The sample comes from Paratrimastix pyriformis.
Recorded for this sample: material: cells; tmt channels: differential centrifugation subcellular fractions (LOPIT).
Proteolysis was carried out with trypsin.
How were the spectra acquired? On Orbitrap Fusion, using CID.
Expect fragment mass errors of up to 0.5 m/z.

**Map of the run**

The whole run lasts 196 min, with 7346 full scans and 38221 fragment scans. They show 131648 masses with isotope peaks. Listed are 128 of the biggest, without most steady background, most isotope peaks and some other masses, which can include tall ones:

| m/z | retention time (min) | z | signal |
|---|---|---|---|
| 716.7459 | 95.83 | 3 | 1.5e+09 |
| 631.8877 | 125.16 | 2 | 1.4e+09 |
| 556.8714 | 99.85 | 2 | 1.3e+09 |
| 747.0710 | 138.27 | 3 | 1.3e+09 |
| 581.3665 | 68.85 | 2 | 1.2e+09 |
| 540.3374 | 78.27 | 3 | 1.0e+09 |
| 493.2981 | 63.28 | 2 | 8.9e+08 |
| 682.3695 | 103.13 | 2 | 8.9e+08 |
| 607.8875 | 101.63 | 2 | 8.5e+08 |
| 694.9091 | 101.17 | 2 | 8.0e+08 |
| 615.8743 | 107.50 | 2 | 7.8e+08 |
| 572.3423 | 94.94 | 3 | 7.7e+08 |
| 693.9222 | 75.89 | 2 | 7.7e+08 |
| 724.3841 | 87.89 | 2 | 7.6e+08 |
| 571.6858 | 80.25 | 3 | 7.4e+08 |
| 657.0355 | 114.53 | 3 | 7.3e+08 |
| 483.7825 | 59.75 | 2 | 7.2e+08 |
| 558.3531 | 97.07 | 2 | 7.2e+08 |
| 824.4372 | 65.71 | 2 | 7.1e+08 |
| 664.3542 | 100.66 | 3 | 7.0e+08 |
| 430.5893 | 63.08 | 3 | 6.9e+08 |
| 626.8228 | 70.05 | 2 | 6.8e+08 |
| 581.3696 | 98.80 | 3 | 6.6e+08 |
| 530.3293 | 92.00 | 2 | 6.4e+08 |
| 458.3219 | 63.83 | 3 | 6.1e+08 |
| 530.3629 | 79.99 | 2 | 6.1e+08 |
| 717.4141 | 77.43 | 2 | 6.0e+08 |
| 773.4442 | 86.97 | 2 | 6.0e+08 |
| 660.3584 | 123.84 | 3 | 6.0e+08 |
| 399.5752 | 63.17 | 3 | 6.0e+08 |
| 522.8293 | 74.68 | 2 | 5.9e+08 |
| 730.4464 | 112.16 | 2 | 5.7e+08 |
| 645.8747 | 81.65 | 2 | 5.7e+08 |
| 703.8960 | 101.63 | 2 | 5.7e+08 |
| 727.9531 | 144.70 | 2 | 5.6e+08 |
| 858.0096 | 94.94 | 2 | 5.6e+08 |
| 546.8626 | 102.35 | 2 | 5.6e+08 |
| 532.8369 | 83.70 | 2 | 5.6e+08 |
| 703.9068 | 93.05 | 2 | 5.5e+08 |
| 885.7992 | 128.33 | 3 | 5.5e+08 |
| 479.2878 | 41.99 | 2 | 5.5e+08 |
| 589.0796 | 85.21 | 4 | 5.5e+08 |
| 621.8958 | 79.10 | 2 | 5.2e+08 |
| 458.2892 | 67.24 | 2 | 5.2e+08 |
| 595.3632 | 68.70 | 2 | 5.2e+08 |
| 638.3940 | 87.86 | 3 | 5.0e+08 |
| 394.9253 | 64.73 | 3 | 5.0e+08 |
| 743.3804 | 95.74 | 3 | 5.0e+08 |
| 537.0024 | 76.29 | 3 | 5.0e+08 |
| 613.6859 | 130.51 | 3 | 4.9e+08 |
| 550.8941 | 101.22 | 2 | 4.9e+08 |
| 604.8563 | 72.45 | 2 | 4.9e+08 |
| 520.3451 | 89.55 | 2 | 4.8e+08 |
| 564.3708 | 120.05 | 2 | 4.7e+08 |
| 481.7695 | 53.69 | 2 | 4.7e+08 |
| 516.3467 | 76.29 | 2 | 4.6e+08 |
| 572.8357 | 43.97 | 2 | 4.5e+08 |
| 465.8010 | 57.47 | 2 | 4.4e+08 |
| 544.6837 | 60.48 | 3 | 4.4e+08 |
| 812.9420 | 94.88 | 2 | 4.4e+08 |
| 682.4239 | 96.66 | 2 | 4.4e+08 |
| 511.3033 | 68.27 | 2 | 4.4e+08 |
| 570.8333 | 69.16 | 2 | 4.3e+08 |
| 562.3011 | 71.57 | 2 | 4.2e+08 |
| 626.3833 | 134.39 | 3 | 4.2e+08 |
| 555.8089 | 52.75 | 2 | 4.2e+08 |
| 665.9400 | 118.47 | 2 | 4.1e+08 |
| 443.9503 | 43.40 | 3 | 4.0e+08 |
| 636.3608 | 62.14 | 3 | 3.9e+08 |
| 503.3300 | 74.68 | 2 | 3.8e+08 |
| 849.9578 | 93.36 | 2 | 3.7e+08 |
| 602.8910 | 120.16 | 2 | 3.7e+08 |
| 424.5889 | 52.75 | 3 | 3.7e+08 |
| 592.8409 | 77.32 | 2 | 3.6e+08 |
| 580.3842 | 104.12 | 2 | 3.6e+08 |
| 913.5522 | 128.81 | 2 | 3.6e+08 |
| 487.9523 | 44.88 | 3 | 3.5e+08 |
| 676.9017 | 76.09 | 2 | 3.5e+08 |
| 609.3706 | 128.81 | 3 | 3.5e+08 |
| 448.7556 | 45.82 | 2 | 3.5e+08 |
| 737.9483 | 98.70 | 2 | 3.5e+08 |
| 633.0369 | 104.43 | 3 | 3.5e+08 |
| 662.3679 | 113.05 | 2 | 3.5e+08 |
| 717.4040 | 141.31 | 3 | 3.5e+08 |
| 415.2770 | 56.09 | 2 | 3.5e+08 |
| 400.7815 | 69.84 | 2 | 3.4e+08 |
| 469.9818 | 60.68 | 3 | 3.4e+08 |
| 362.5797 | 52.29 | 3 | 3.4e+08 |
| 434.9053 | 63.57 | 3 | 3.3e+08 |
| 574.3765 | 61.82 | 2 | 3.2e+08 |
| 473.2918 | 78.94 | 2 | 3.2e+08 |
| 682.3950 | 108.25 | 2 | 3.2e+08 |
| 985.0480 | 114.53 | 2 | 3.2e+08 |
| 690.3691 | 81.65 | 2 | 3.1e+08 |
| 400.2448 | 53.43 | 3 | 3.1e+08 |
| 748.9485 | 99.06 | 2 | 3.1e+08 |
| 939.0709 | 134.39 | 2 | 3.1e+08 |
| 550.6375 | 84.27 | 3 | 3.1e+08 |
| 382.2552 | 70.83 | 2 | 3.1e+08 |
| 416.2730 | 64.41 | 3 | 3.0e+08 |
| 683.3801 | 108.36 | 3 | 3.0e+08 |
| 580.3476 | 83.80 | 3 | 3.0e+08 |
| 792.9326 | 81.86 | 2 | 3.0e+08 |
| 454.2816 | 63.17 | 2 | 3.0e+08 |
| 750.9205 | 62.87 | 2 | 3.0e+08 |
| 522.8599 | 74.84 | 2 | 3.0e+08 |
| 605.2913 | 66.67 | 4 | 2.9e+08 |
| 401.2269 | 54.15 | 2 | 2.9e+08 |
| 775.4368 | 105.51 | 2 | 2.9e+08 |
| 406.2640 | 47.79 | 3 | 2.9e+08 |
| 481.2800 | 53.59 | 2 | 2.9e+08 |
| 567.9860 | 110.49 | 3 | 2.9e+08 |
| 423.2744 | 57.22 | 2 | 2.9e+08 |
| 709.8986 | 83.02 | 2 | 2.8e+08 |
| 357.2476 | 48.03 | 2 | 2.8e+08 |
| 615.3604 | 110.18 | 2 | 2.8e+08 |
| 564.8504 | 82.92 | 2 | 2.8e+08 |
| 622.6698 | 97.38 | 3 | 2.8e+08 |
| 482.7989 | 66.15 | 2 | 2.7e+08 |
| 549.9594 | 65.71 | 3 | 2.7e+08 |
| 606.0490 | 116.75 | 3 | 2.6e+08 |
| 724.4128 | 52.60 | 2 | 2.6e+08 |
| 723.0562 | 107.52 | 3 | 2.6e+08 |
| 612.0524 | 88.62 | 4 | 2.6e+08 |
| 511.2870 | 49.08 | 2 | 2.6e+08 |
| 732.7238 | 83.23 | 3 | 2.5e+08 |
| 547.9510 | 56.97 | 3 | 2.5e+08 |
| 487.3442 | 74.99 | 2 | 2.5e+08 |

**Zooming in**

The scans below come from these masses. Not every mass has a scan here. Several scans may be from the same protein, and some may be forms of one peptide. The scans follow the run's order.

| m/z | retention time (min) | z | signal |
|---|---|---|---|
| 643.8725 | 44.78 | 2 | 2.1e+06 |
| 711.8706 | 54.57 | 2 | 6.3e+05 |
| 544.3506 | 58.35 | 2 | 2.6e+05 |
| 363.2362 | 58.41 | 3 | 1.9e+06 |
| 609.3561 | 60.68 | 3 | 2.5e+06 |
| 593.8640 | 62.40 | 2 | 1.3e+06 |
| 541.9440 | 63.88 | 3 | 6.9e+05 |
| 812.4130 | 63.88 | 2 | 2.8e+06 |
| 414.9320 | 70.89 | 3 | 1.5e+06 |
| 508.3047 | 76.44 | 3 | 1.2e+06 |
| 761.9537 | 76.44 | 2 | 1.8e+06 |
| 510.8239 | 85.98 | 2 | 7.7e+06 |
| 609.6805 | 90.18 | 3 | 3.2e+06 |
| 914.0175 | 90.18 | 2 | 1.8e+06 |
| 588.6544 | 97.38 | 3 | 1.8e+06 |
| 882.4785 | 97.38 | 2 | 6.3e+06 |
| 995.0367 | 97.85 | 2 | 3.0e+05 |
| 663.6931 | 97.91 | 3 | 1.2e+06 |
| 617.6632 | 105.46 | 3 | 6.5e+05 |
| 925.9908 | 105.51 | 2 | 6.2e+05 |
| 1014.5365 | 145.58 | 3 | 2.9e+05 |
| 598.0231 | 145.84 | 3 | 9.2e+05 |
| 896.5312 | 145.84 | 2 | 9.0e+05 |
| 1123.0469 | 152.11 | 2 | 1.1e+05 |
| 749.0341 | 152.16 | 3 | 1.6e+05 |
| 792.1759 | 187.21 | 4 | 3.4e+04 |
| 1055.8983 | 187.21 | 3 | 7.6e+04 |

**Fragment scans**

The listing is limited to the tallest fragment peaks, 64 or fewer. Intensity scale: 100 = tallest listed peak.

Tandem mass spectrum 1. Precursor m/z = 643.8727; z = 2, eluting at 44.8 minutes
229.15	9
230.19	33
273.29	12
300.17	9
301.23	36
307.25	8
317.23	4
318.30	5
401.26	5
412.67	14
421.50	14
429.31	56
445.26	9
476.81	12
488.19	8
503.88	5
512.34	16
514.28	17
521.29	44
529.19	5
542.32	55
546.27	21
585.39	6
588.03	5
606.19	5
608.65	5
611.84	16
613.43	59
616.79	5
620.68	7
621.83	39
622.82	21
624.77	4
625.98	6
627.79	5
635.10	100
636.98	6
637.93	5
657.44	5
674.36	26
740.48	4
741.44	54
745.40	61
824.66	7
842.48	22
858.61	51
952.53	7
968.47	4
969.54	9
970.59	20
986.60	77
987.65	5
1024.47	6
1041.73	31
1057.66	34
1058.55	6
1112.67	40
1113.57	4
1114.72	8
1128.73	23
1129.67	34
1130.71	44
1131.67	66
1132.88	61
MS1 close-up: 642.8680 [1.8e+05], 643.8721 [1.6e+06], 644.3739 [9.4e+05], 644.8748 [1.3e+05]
Sequences that fit:
1) [TMT6plex]-AQLAQTQAAR, probability 99%
Source protein: Uncharacterized protein (PAPYR_7806, A0ABQ8UC66)
Peak labels: 229.15 -> y2-NH3 | 273.29 -> a1 | 300.17 -> y3-NH3 | 301.23 -> b1 | 317.23 -> y3 | 401.26 -> a2 | 429.31 -> b2 | 445.26 -> y4 | 514.28 -> a3 | 542.32 -> b3 | 546.27 -> y5 | 585.39 -> a4 | 613.43 -> b4 | 635.10 -> precursor-H2O++ | 657.44 -> y6-NH3 | 674.36 -> y6 | 741.44 -> b5 | 745.40 -> y7 | 824.66 -> b6-H2O | 842.48 -> b6 | 858.61 -> y8 | 952.53 -> b7-H2O | 968.47 -> y9-H2O | 969.54 -> y9-NH3 | 970.59 -> b7 | 986.60 -> y9 | 987.65 -> y9 isotope | 1041.73 -> b8 | 1112.67 -> b9 | 1113.57 -> b9 isotope

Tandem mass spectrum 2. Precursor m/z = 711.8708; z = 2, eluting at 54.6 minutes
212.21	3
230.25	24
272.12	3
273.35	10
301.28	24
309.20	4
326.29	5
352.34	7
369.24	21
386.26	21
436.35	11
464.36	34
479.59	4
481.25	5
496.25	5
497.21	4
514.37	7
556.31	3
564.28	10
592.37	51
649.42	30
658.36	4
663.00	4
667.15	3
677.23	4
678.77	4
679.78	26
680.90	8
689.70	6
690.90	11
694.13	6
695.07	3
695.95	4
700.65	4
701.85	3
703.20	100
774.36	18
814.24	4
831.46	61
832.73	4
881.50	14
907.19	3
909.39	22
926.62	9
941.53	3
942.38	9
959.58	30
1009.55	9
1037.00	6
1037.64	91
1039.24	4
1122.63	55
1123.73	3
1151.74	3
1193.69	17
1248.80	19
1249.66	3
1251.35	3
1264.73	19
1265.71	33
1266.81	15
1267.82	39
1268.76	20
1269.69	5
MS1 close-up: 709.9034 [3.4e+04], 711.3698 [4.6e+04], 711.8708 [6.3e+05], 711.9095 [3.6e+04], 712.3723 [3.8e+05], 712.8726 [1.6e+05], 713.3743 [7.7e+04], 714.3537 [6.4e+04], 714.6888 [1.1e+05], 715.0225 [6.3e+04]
Sequences that fit:
1) [TMT6plex]-AYQGPYQPNR, probability 99%
Source protein: Pre-mRNA-splicing factor CWC26 (PAPYR_2436, A0ABQ8UUZ6)
Peak labels: 272.12 -> y2-NH3 | 273.35 -> a1 | 301.28 -> b1 | 369.24 -> y3-NH3 | 386.26 -> y3 | 436.35 -> a2 | 464.36 -> b2 | 496.25 -> y4-H2O | 514.37 -> y4 | 564.28 -> a3 | 592.37 -> b3 | 649.42 -> b4 | 703.20 -> precursor-H2O++ | 774.36 -> y6 | 831.46 -> y7 | 881.50 -> a6 | 909.39 -> b6 | 941.53 -> y8-H2O | 959.58 -> y8 | 1009.55 -> a7 | 1037.64 -> b7 | 1122.63 -> y9 | 1123.73 -> y9 isotope | 1248.80 -> b9 | 1249.66 -> b9 isotope

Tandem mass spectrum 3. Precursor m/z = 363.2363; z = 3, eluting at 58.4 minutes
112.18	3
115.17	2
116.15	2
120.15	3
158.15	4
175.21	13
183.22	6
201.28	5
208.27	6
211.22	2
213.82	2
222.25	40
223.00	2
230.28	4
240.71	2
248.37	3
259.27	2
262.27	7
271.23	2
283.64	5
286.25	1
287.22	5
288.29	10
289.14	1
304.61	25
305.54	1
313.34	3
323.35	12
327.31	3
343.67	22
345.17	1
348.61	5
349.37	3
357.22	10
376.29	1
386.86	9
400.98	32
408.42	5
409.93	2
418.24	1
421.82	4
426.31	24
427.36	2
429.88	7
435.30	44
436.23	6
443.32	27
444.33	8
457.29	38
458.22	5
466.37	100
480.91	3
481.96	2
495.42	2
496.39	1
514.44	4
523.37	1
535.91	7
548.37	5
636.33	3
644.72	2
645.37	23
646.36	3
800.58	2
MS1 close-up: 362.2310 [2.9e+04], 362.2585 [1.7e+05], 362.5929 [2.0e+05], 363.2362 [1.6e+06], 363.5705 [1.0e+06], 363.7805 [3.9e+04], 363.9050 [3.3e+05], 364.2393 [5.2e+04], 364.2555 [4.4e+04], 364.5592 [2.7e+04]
Sequences that fit:
1) [TMT6plex]-GRPIFLR, probability 99%
Source protein: Uncharacterized protein (PAPYR_7965, A0ABQ8UBT2)
Peak labels: 120.15 -> immonium F | 158.15 -> y1-NH3 | 175.21 -> y1 | 222.25 -> b2++ | 287.22 -> b1 | 288.29 -> y2 | 323.35 -> y5++ | 327.31 -> b4++ | 357.22 -> precursor-H2O+++ | 400.98 -> b5++ | 426.31 -> b2-NH3 | 427.36 -> b2-NH3 isotope | 435.30 -> y3 | 436.23 -> y3 isotope | 443.32 -> b2 | 444.33 -> b2 isotope | 457.29 -> b6++ | 548.37 -> y4 | 645.37 -> y5 | 646.36 -> y5 isotope

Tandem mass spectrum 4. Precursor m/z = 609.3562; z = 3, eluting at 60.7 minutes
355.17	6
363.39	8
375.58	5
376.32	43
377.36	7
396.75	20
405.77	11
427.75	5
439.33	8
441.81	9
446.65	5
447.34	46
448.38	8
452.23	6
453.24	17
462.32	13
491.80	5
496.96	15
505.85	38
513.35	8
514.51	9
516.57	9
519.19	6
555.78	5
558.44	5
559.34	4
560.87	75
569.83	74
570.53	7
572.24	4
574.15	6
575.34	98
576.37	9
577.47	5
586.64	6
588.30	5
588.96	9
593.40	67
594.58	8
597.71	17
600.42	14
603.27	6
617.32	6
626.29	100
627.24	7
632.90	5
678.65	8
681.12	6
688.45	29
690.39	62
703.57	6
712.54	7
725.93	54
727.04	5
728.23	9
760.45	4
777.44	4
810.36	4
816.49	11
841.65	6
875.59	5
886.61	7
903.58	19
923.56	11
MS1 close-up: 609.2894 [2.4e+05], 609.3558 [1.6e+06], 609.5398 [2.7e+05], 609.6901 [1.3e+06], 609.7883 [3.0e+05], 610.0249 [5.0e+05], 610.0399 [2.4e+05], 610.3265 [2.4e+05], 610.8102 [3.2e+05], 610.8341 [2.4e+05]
Sequences that fit:
1) [TMT6plex]-AAHAETISQIQAK[TMT6plex], probability 99%
Source protein: E3 ubiquitin-protein ligase HECTD1 (PAPYR_9172, A0ABQ8UEP8)
Peak labels: 376.32 -> y1 | 377.36 -> y1 isotope | 396.75 -> b6-H2O++ | 405.77 -> b6++ | 447.34 -> y2 | 448.38 -> y2 isotope | 453.24 -> b7-H2O++ | 462.32 -> b7++ | 496.96 -> b8-H2O++ | 505.85 -> b8++ | 560.87 -> b9-H2O++ | 569.83 -> b9++ | 575.34 -> y3 | 576.37 -> y3 isotope | 626.29 -> b10++ | 688.45 -> y4 | 690.39 -> b11++ | 725.93 -> b12++ | 728.23 -> y11++ | 810.36 -> b6 | 816.49 -> y5 | 903.58 -> y6 | 923.56 -> b7

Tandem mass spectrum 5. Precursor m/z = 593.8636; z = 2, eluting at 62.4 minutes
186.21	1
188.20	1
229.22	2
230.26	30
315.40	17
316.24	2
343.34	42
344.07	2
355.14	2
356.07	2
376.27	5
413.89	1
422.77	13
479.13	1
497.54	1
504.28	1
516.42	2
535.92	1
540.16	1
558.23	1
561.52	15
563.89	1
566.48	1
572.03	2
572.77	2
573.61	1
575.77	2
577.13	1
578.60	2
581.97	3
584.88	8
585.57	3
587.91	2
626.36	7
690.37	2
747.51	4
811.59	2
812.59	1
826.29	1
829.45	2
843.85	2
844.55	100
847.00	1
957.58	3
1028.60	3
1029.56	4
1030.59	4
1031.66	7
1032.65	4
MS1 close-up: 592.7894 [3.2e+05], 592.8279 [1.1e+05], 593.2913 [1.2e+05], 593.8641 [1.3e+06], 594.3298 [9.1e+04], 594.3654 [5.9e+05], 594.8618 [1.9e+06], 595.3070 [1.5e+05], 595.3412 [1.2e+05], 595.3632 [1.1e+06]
Sequences that fit:
1) [TMT6plex]-LPGEGQK[TMT6plex], probability 99%
Source protein: Brefeldin A-inhibited guanine nucleotide-exchange protein 2 (PAPYR_459, A0ABQ8UZJ6)
Peak labels: 315.40 -> a1 | 343.34 -> b1 | 376.27 -> y1 | 422.77 -> y6++ | 561.52 -> y3 | 584.88 -> precursor-H2O++ | 626.36 -> b4 | 690.37 -> y4 | 747.51 -> y5 | 811.59 -> b6 | 812.59 -> b6 isotope | 844.55 -> y6

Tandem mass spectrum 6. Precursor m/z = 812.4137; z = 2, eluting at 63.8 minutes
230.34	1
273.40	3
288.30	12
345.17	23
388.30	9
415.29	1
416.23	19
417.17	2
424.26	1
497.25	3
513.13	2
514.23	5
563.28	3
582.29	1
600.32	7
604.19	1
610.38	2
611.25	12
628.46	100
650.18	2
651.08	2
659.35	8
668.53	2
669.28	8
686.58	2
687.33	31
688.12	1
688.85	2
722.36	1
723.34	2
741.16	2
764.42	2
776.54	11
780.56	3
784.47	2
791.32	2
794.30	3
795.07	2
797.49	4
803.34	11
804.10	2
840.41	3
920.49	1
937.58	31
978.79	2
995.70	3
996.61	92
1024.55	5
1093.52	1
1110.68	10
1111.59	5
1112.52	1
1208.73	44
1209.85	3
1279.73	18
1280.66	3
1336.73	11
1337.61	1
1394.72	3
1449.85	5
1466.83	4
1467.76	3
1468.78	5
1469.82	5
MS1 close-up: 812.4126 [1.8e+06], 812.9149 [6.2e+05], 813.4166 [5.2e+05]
Sequences that fit:
1) [TMT6plex]-DAPSSPPDNPELR, probability 99%
Source protein: Brefeldin A-inhibited guanine nucleotide-exchange protein 2 (PAPYR_459, A0ABQ8UZJ6)
Peak labels: 288.30 -> y2 | 345.17 -> b1 | 388.30 -> a2 | 416.23 -> b2 | 417.17 -> b2 isotope | 600.32 -> b4 | 610.38 -> y5-H2O | 628.46 -> y5 | 659.35 -> a5 | 687.33 -> b5 | 784.47 -> b6 | 803.34 -> precursor-H2O++ | 840.41 -> y7 | 937.58 -> y8 | 996.61 -> b8 | 1024.55 -> y9 | 1110.68 -> b9 | 1208.73 -> y11 | 1209.85 -> y11 isotope | 1279.73 -> y12 | 1280.66 -> y12 isotope | 1336.73 -> b11 | 1337.61 -> b11 isotope | 1449.85 -> b12

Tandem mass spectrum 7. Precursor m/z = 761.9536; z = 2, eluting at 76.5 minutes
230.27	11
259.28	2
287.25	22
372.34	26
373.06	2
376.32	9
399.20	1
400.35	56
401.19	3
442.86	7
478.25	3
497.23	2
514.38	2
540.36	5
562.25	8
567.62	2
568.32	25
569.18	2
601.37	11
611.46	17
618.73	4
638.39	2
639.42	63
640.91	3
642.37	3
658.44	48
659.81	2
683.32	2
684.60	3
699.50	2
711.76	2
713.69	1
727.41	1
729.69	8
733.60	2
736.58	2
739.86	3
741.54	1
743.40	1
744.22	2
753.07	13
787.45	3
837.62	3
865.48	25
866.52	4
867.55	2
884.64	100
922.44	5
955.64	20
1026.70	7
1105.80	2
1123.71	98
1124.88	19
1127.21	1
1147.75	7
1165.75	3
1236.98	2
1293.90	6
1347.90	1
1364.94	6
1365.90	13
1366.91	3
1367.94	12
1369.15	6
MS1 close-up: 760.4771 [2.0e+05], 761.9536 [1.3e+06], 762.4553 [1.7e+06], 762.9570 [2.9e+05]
Sequences that fit:
1) [TMT6plex]-GLPAAPEGPQK[TMT6plex], probability 99%
Source protein: Pre-mRNA-splicing factor CWC26 (PAPYR_2436, A0ABQ8UUZ6)
Peak labels: 259.28 -> a1 | 287.25 -> b1 | 372.34 -> a2 | 376.32 -> y1 | 400.35 -> b2 | 401.19 -> b2 isotope | 442.86 -> y6++ | 478.25 -> y7++ | 540.36 -> a4 | 568.32 -> b4 | 569.18 -> b4 isotope | 601.37 -> y3 | 611.46 -> a5 | 639.42 -> b5 | 658.44 -> y4 | 753.07 -> precursor-H2O++ | 787.45 -> y5 | 837.62 -> a7 | 865.48 -> b7 | 884.64 -> y6 | 922.44 -> b8 | 955.64 -> y7 | 1026.70 -> y8 | 1105.80 -> y9-H2O | 1123.71 -> y9 | 1124.88 -> y9 isotope | 1147.75 -> b10

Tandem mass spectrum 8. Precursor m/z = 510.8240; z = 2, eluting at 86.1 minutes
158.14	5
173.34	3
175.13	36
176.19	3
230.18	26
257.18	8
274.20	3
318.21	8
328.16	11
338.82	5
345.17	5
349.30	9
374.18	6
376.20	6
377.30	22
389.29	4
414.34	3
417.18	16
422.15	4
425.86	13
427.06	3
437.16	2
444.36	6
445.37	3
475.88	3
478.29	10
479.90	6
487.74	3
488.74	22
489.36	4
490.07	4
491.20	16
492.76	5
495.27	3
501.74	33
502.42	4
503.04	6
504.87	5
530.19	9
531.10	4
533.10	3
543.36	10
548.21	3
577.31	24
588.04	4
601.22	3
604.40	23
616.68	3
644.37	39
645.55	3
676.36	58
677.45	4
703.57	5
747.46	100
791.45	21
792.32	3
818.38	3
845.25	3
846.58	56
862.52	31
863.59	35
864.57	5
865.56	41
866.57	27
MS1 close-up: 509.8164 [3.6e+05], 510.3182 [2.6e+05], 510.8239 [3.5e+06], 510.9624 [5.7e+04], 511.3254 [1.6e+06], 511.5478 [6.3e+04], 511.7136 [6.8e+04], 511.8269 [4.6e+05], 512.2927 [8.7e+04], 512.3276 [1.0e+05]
Sequences that fit:
1) [TMT6plex]-FTVVAVR, probability 99%
Source protein: E3 ubiquitin-protein ligase HECTD1 (PAPYR_9172, A0ABQ8UEP8)
Peak labels: 158.14 -> y1-NH3 | 175.13 -> y1 | 257.18 -> y2-NH3 | 274.20 -> y2 | 328.16 -> y3-NH3 | 345.17 -> y3 | 349.30 -> a1 | 377.30 -> b1 | 444.36 -> y4 | 478.29 -> b2 | 501.74 -> precursor-H2O++ | 543.36 -> y5 | 577.31 -> b3 | 644.37 -> y6 | 645.55 -> y6 isotope | 676.36 -> b4 | 677.45 -> b4 isotope | 747.46 -> b5 | 846.58 -> b6

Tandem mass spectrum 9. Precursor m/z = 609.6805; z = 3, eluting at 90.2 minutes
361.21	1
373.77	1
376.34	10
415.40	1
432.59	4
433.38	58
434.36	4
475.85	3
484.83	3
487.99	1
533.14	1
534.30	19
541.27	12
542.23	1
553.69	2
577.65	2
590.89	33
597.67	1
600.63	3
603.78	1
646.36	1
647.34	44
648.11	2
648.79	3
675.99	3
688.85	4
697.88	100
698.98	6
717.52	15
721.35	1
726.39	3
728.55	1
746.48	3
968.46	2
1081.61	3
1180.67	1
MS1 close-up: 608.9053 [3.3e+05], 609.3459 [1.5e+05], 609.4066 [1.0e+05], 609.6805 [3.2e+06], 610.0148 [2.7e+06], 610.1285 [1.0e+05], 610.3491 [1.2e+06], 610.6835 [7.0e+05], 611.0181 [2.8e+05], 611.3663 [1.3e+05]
Sequences that fit:
1) [TMT6plex]-EYGSSGSAIVITGK[TMT6plex], probability 90%
Source protein: Alcohol dehydrogenase (PAPYR_3898, A0ABQ8UKW2)
Peak labels: 376.34 -> y1 | 433.38 -> y2 | 434.36 -> y2 isotope | 475.85 -> b8-H2O++ | 484.83 -> b8++ | 534.30 -> y3 | 541.27 -> b9++ | 590.89 -> b10++ | 647.34 -> y4 or b11++ | 688.85 -> b12-H2O++ | 697.88 -> b12++ | 717.52 -> b13-H2O++ | 746.48 -> y5 | 968.46 -> b8 | 1081.61 -> b9 | 1180.67 -> b10

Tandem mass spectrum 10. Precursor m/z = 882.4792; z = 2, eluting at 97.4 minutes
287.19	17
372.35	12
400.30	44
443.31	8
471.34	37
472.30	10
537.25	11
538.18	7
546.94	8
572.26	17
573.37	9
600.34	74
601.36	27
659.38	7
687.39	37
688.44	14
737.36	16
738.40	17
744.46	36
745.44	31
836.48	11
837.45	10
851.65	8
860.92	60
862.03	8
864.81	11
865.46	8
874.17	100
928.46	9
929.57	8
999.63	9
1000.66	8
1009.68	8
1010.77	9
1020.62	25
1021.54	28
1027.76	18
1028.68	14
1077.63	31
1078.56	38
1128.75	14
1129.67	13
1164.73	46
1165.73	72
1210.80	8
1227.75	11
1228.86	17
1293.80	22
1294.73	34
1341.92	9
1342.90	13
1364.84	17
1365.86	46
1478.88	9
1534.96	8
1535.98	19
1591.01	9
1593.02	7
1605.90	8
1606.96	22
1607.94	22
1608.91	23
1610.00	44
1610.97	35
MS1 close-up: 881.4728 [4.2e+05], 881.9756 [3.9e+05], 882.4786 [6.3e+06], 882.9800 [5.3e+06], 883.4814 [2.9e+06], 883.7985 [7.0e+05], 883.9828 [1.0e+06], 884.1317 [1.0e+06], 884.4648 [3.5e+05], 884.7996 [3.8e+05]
Sequences that fit:
1) [TMT6plex]-GLAESGPSVTVNFTR, probability 99%
Source protein: E3 ubiquitin-protein ligase HECTD1 (PAPYR_9172, A0ABQ8UEP8)
Peak labels: 287.19 -> b1 | 372.35 -> a2 | 400.30 -> b2 | 443.31 -> a3 | 471.34 -> b3 | 472.30 -> b3 isotope | 537.25 -> y4 | 600.34 -> b4 | 601.36 -> b4 isotope | 659.38 -> a5 | 687.39 -> b5 | 688.44 -> b5 isotope | 737.36 -> y6 | 744.46 -> b6 | 836.48 -> y7 | 928.46 -> b8 | 999.63 -> a9 | 1009.68 -> b9-H2O | 1020.62 -> y9 | 1077.63 -> y10 | 1128.75 -> b10 | 1164.73 -> y11 | 1210.80 -> b11-NH3 | 1227.75 -> b11 | 1293.80 -> y12 | 1341.92 -> b12 | 1364.84 -> y13

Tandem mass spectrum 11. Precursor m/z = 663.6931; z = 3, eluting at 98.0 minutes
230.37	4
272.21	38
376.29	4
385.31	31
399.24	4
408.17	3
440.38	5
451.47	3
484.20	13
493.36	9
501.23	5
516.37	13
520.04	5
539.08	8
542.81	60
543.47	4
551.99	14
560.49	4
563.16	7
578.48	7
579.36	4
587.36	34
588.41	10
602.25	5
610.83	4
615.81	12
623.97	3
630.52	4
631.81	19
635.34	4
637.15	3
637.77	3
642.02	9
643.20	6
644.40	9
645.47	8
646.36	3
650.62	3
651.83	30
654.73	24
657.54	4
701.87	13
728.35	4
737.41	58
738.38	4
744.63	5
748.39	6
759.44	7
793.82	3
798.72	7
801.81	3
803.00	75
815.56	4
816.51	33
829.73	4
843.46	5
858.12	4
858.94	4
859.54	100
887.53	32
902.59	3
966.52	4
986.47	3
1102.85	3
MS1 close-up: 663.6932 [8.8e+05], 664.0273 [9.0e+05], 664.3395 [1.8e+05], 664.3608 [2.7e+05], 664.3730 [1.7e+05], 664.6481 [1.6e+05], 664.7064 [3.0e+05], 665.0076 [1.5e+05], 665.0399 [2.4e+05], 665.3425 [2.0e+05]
Sequences that fit:
1) [TMT6plex]-AQLTTASTVAGDGAMIPR, probability 99%
Source protein: Uncharacterized protein (PAPYR_7806, A0ABQ8UC66)
Peak labels: 272.21 -> y2 | 385.31 -> y3 | 516.37 -> y4 | 542.81 -> b9-H2O++ | 551.99 -> b9++ | 587.36 -> y5 | 588.41 -> y5 isotope | 615.81 -> b11++ | 644.40 -> y6 | 701.87 -> b13++ | 737.41 -> b14++ | 744.63 -> b5 | 759.44 -> y7 | 803.00 -> b15++ | 815.56 -> b6 | 816.51 -> y8 | 859.54 -> b16++ | 887.53 -> y9 | 902.59 -> b7 | 986.47 -> y10

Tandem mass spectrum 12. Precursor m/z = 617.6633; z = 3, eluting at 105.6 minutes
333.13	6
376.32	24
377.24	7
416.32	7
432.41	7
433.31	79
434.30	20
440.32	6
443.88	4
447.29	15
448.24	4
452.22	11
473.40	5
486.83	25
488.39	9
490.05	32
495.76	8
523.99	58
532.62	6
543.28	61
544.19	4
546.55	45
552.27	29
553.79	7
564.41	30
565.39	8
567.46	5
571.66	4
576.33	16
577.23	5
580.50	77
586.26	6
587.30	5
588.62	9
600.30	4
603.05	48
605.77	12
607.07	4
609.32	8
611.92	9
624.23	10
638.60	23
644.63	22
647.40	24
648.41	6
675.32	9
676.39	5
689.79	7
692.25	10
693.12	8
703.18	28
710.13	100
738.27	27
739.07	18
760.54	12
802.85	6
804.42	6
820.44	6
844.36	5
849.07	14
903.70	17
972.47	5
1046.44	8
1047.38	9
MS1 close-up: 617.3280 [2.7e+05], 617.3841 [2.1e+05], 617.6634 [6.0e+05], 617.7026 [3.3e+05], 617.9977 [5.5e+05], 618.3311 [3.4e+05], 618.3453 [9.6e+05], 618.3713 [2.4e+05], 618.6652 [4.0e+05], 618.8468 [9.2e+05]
Sequences that fit:
1) [TMT6plex]-AAVDEEMALQMGK[TMT6plex], probability 90%
Source protein: Pre-mRNA-splicing factor CWC26 (PAPYR_2436, A0ABQ8UUZ6)
Peak labels: 376.32 -> y1 | 377.24 -> y1 isotope | 416.32 -> y2-NH3 | 433.31 -> y2 | 434.30 -> y2 isotope | 488.39 -> b7++ | 523.99 -> b8++ | 564.41 -> y3 | 565.39 -> y3 isotope | 580.50 -> b9++ | 586.26 -> b4 | 611.92 -> precursor-H2O+++ | 644.63 -> b10++ | 675.32 -> y4-NH3 | 676.39 -> y4-NH3 isotope | 692.25 -> y4 | 710.13 -> b11++ | 738.27 -> b12++ | 844.36 -> b6 | 1046.44 -> b8

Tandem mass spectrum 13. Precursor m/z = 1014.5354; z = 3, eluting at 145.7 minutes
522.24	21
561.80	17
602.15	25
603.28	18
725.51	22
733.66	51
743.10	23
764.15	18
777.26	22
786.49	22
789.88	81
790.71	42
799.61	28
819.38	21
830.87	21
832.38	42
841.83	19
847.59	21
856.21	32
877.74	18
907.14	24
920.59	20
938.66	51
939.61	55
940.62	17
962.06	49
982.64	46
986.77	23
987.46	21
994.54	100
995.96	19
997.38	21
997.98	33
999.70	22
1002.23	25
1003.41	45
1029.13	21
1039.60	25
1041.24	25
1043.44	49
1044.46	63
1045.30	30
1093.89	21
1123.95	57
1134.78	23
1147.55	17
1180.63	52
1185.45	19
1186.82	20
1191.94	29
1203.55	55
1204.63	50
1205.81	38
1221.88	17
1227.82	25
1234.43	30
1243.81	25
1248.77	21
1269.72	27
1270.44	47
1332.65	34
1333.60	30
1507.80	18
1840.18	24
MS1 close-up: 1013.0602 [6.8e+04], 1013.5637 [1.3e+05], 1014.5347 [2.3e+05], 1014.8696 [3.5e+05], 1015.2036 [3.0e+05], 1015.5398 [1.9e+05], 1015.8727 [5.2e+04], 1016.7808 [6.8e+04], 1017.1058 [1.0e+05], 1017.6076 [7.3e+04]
Sequences that fit:
1) [TMT6plex]-GLVQVLVTTQNTLLEC[Carbamidomethyl]PQNQANTDR, probability 75%
2) [TMT6plex]-GLVQVLVTTQNTILEC[Carbamidomethyl]PQNQANTDR, probability 5%
Source protein: Uncharacterized protein (PAPYR_7806, A0ABQ8UC66), if the peptide is right
Peak labels for the leading candidate: 522.24 -> y9++ | 733.66 -> b12-H2O++ | 830.87 -> y14++ | 938.66 -> b7 | 1002.23 -> y17++ | 1039.60 -> b8 | 1043.44 -> y9 | 1185.45 -> y10-H2O | 1203.55 -> y10 | 1204.63 -> y10 isotope | 1332.65 -> y11 | 1333.60 -> y11 isotope

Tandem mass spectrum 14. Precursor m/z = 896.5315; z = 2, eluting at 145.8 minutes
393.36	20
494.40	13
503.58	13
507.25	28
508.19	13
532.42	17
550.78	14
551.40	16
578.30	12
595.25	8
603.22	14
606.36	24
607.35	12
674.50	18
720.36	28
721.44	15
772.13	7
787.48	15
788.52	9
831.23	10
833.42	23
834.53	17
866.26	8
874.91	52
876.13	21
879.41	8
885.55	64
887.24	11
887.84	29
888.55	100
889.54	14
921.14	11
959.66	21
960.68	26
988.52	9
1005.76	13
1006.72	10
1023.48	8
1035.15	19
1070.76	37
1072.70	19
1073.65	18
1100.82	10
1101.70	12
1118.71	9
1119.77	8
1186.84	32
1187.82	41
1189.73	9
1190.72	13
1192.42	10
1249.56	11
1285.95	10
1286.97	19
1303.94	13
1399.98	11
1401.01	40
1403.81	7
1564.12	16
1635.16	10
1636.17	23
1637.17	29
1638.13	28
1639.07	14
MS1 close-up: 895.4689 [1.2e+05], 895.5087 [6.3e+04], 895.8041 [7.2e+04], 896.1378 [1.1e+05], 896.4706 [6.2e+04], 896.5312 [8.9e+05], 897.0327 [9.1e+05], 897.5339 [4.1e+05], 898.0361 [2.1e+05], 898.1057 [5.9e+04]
Sequences that fit:
1) [TMT6plex]-YNVNLATLALTTLR, probability 99%
Source protein: Brefeldin A-inhibited guanine nucleotide-exchange protein 2 (PAPYR_459, A0ABQ8UZJ6)
Peak labels: 393.36 -> b1 | 507.25 -> b2 | 508.19 -> b2 isotope | 578.30 -> a3 | 603.22 -> y5 | 606.36 -> b3 | 607.35 -> b3 isotope | 674.50 -> y6 | 720.36 -> b4 | 721.44 -> b4 isotope | 787.48 -> y7 | 788.52 -> y7 isotope | 833.42 -> b5 | 887.84 -> precursor-H2O++ | 888.55 -> y8 | 889.54 -> y8 isotope | 959.66 -> y9 | 988.52 -> b7-NH3 | 1005.76 -> b7 | 1006.72 -> b7 isotope | 1072.70 -> y10 | 1101.70 -> b8-NH3 | 1118.71 -> b8 | 1119.77 -> b8 isotope | 1186.84 -> y11 | 1189.73 -> b9 | 1285.95 -> y12 | 1399.98 -> y13 | 1403.81 -> b11

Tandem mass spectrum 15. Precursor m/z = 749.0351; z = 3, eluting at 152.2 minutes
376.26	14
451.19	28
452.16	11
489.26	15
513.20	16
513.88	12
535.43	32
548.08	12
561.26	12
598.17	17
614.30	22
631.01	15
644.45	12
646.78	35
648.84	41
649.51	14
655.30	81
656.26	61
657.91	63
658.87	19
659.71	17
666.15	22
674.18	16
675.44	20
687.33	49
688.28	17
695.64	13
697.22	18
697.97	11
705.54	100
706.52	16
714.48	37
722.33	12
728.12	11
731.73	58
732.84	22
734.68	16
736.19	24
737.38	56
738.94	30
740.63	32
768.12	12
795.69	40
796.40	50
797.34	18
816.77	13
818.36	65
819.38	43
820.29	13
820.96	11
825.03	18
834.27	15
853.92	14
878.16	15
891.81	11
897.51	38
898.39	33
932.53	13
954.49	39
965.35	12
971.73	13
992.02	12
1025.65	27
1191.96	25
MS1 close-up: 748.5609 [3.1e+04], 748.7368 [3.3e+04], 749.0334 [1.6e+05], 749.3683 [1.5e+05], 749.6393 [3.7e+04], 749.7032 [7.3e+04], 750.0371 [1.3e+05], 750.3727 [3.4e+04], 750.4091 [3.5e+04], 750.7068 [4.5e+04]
Sequences that fit:
1) [TMT6plex]-YYMPIQSDSLYGFFER, probability 99%
Source protein: Uncharacterized protein (PAPYR_7806, A0ABQ8UC66)
Peak labels: 451.19 -> y3 | 452.16 -> y3 isotope | 598.17 -> y4 | 614.30 -> b8++ | 648.84 -> b9-H2O++ | 655.30 -> y5 | 657.91 -> b9++ | 687.33 -> b3 | 688.28 -> b3 isotope | 705.54 -> b10-H2O++ | 714.48 -> b10++ | 731.73 -> y12++ | 795.69 -> b11++ | 818.36 -> y6 | 819.38 -> y6 isotope | 897.51 -> b5 | 971.73 -> b14++ | 1025.65 -> b6

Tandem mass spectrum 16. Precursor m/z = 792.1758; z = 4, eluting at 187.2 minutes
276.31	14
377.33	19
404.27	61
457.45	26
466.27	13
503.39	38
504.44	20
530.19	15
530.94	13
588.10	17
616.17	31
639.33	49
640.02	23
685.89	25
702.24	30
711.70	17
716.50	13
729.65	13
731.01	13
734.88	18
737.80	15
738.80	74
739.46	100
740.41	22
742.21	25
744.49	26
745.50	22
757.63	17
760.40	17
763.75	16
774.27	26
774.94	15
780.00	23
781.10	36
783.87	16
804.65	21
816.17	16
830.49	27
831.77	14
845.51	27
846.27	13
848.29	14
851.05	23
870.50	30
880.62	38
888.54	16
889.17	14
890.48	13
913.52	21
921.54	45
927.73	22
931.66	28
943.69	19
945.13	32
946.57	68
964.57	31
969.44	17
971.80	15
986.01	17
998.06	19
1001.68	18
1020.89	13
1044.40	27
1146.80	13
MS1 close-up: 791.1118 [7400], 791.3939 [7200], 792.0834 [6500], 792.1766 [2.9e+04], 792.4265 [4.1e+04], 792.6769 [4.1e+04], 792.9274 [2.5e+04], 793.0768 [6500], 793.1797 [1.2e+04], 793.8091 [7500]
Sequences that fit:
1) [TMT6plex]-LTSDLATFQAQAMSTINSLQAQLVQTR, probability 99%
Source protein: E3 ubiquitin-protein ligase HECTD1 (PAPYR_9172, A0ABQ8UEP8)
Peak labels: 276.31 -> y2 | 404.27 -> y3 | 503.39 -> y4 | 685.89 -> y12++ | 744.49 -> y6 | 780.00 -> y14++ | 804.65 -> b13++ | 830.49 -> b6 | 845.51 -> y15++ | 913.52 -> b7-H2O | 931.66 -> b7 | 943.69 -> y8 | 945.13 -> y17++

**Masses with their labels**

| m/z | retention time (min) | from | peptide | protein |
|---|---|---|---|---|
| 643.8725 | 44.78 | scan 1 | [TMT6plex]-AQLAQTQAAR | Uncharacterized protein (A0ABQ8UC66) |
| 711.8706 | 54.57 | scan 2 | [TMT6plex]-AYQGPYQPNR | Pre-mRNA-splicing factor CWC26 (A0ABQ8UUZ6) |
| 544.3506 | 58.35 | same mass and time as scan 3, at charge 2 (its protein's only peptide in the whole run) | [TMT6plex]-GRPIFLR | Uncharacterized protein (A0ABQ8UBT2) (rests on one peptide) |
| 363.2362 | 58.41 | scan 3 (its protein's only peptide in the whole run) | [TMT6plex]-GRPIFLR | Uncharacterized protein (A0ABQ8UBT2) (rests on one peptide) |
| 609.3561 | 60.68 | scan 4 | [TMT6plex]-AAHAETISQIQAK[TMT6plex] | E3 ubiquitin-protein ligase HECTD1 (A0ABQ8UEP8) |
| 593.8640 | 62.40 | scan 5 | [TMT6plex]-LPGEGQK[TMT6plex] | Brefeldin A-inhibited guanine nucleotide-exchange protein 2 (A0ABQ8UZJ6) |
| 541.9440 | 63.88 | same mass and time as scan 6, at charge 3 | [TMT6plex]-DAPSSPPDNPELR | Brefeldin A-inhibited guanine nucleotide-exchange protein 2 (A0ABQ8UZJ6) |
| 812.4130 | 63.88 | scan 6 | [TMT6plex]-DAPSSPPDNPELR | Brefeldin A-inhibited guanine nucleotide-exchange protein 2 (A0ABQ8UZJ6) |
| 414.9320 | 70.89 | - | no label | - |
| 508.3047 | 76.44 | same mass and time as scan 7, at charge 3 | [TMT6plex]-GLPAAPEGPQK[TMT6plex] | Pre-mRNA-splicing factor CWC26 (A0ABQ8UUZ6) |
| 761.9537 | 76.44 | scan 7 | [TMT6plex]-GLPAAPEGPQK[TMT6plex] | Pre-mRNA-splicing factor CWC26 (A0ABQ8UUZ6) |
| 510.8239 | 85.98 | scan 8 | [TMT6plex]-FTVVAVR | E3 ubiquitin-protein ligase HECTD1 (A0ABQ8UEP8) |
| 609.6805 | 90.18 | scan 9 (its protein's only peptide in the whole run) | [TMT6plex]-EYGSSGSAIVITGK[TMT6plex] | Alcohol dehydrogenase (A0ABQ8UKW2) (rests on one peptide) |
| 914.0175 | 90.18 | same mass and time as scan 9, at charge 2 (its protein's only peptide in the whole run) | [TMT6plex]-EYGSSGSAIVITGK[TMT6plex] | Alcohol dehydrogenase (A0ABQ8UKW2) (rests on one peptide) |
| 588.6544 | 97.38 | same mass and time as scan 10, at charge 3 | [TMT6plex]-GLAESGPSVTVNFTR | E3 ubiquitin-protein ligase HECTD1 (A0ABQ8UEP8) |
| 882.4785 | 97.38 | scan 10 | [TMT6plex]-GLAESGPSVTVNFTR | E3 ubiquitin-protein ligase HECTD1 (A0ABQ8UEP8) |
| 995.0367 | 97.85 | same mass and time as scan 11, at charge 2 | [TMT6plex]-AQLTTASTVAGDGAMIPR | Uncharacterized protein (A0ABQ8UC66) |
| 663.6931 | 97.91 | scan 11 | [TMT6plex]-AQLTTASTVAGDGAMIPR | Uncharacterized protein (A0ABQ8UC66) |
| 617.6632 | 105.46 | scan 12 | [TMT6plex]-AAVDEEMALQMGK[TMT6plex] | Pre-mRNA-splicing factor CWC26 (A0ABQ8UUZ6) |
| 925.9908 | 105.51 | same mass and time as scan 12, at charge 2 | [TMT6plex]-AAVDEEMALQMGK[TMT6plex] | Pre-mRNA-splicing factor CWC26 (A0ABQ8UUZ6) |
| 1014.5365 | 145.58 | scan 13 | [TMT6plex]-GLVQVLVTTQNTLLEC[Carbamidomethyl]PQNQANTDR (uncertain) | Uncharacterized protein (A0ABQ8UC66), if the peptide is right |
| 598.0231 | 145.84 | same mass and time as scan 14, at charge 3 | [TMT6plex]-YNVNLATLALTTLR | Brefeldin A-inhibited guanine nucleotide-exchange protein 2 (A0ABQ8UZJ6) |
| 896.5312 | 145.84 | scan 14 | [TMT6plex]-YNVNLATLALTTLR | Brefeldin A-inhibited guanine nucleotide-exchange protein 2 (A0ABQ8UZJ6) |
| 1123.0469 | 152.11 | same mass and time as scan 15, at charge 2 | [TMT6plex]-YYMPIQSDSLYGFFER | Uncharacterized protein (A0ABQ8UC66) |
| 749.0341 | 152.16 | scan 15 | [TMT6plex]-YYMPIQSDSLYGFFER | Uncharacterized protein (A0ABQ8UC66) |
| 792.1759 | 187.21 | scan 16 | [TMT6plex]-LTSDLATFQAQAMSTINSLQAQLVQTR | E3 ubiquitin-protein ligase HECTD1 (A0ABQ8UEP8) |
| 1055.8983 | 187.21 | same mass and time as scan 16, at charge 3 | [TMT6plex]-LTSDLATFQAQAMSTINSLQAQLVQTR | E3 ubiquitin-protein ligase HECTD1 (A0ABQ8UEP8) |

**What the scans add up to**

- Scans 1, 11 and 15: 3 peptides of Uncharacterized protein (PAPYR_7806, A0ABQ8UC66). These scans cover residues 70-85, 277-286 and 355-372 of its 542 residues. Scan 13 may belong here too.
- Scans 2, 7 and 12: 3 peptides of Pre-mRNA-splicing factor CWC26 (PAPYR_2436, A0ABQ8UUZ6). These scans cover residues 288-300, 406-416 and 418-427 of its 471 residues.
- Scans 4, 8, 10 and 16: 4 peptides of E3 ubiquitin-protein ligase HECTD1 (PAPYR_9172, A0ABQ8UEP8). These scans cover residues 130-156, 252-264 and 561-582 of its 794 residues.
- Scans 5, 6 and 14: 3 peptides of Brefeldin A-inhibited guanine nucleotide-exchange protein 2 (PAPYR_459, A0ABQ8UZJ6). These scans cover residues 453-465, 814-820 and 1254-1267 of its 3062 residues.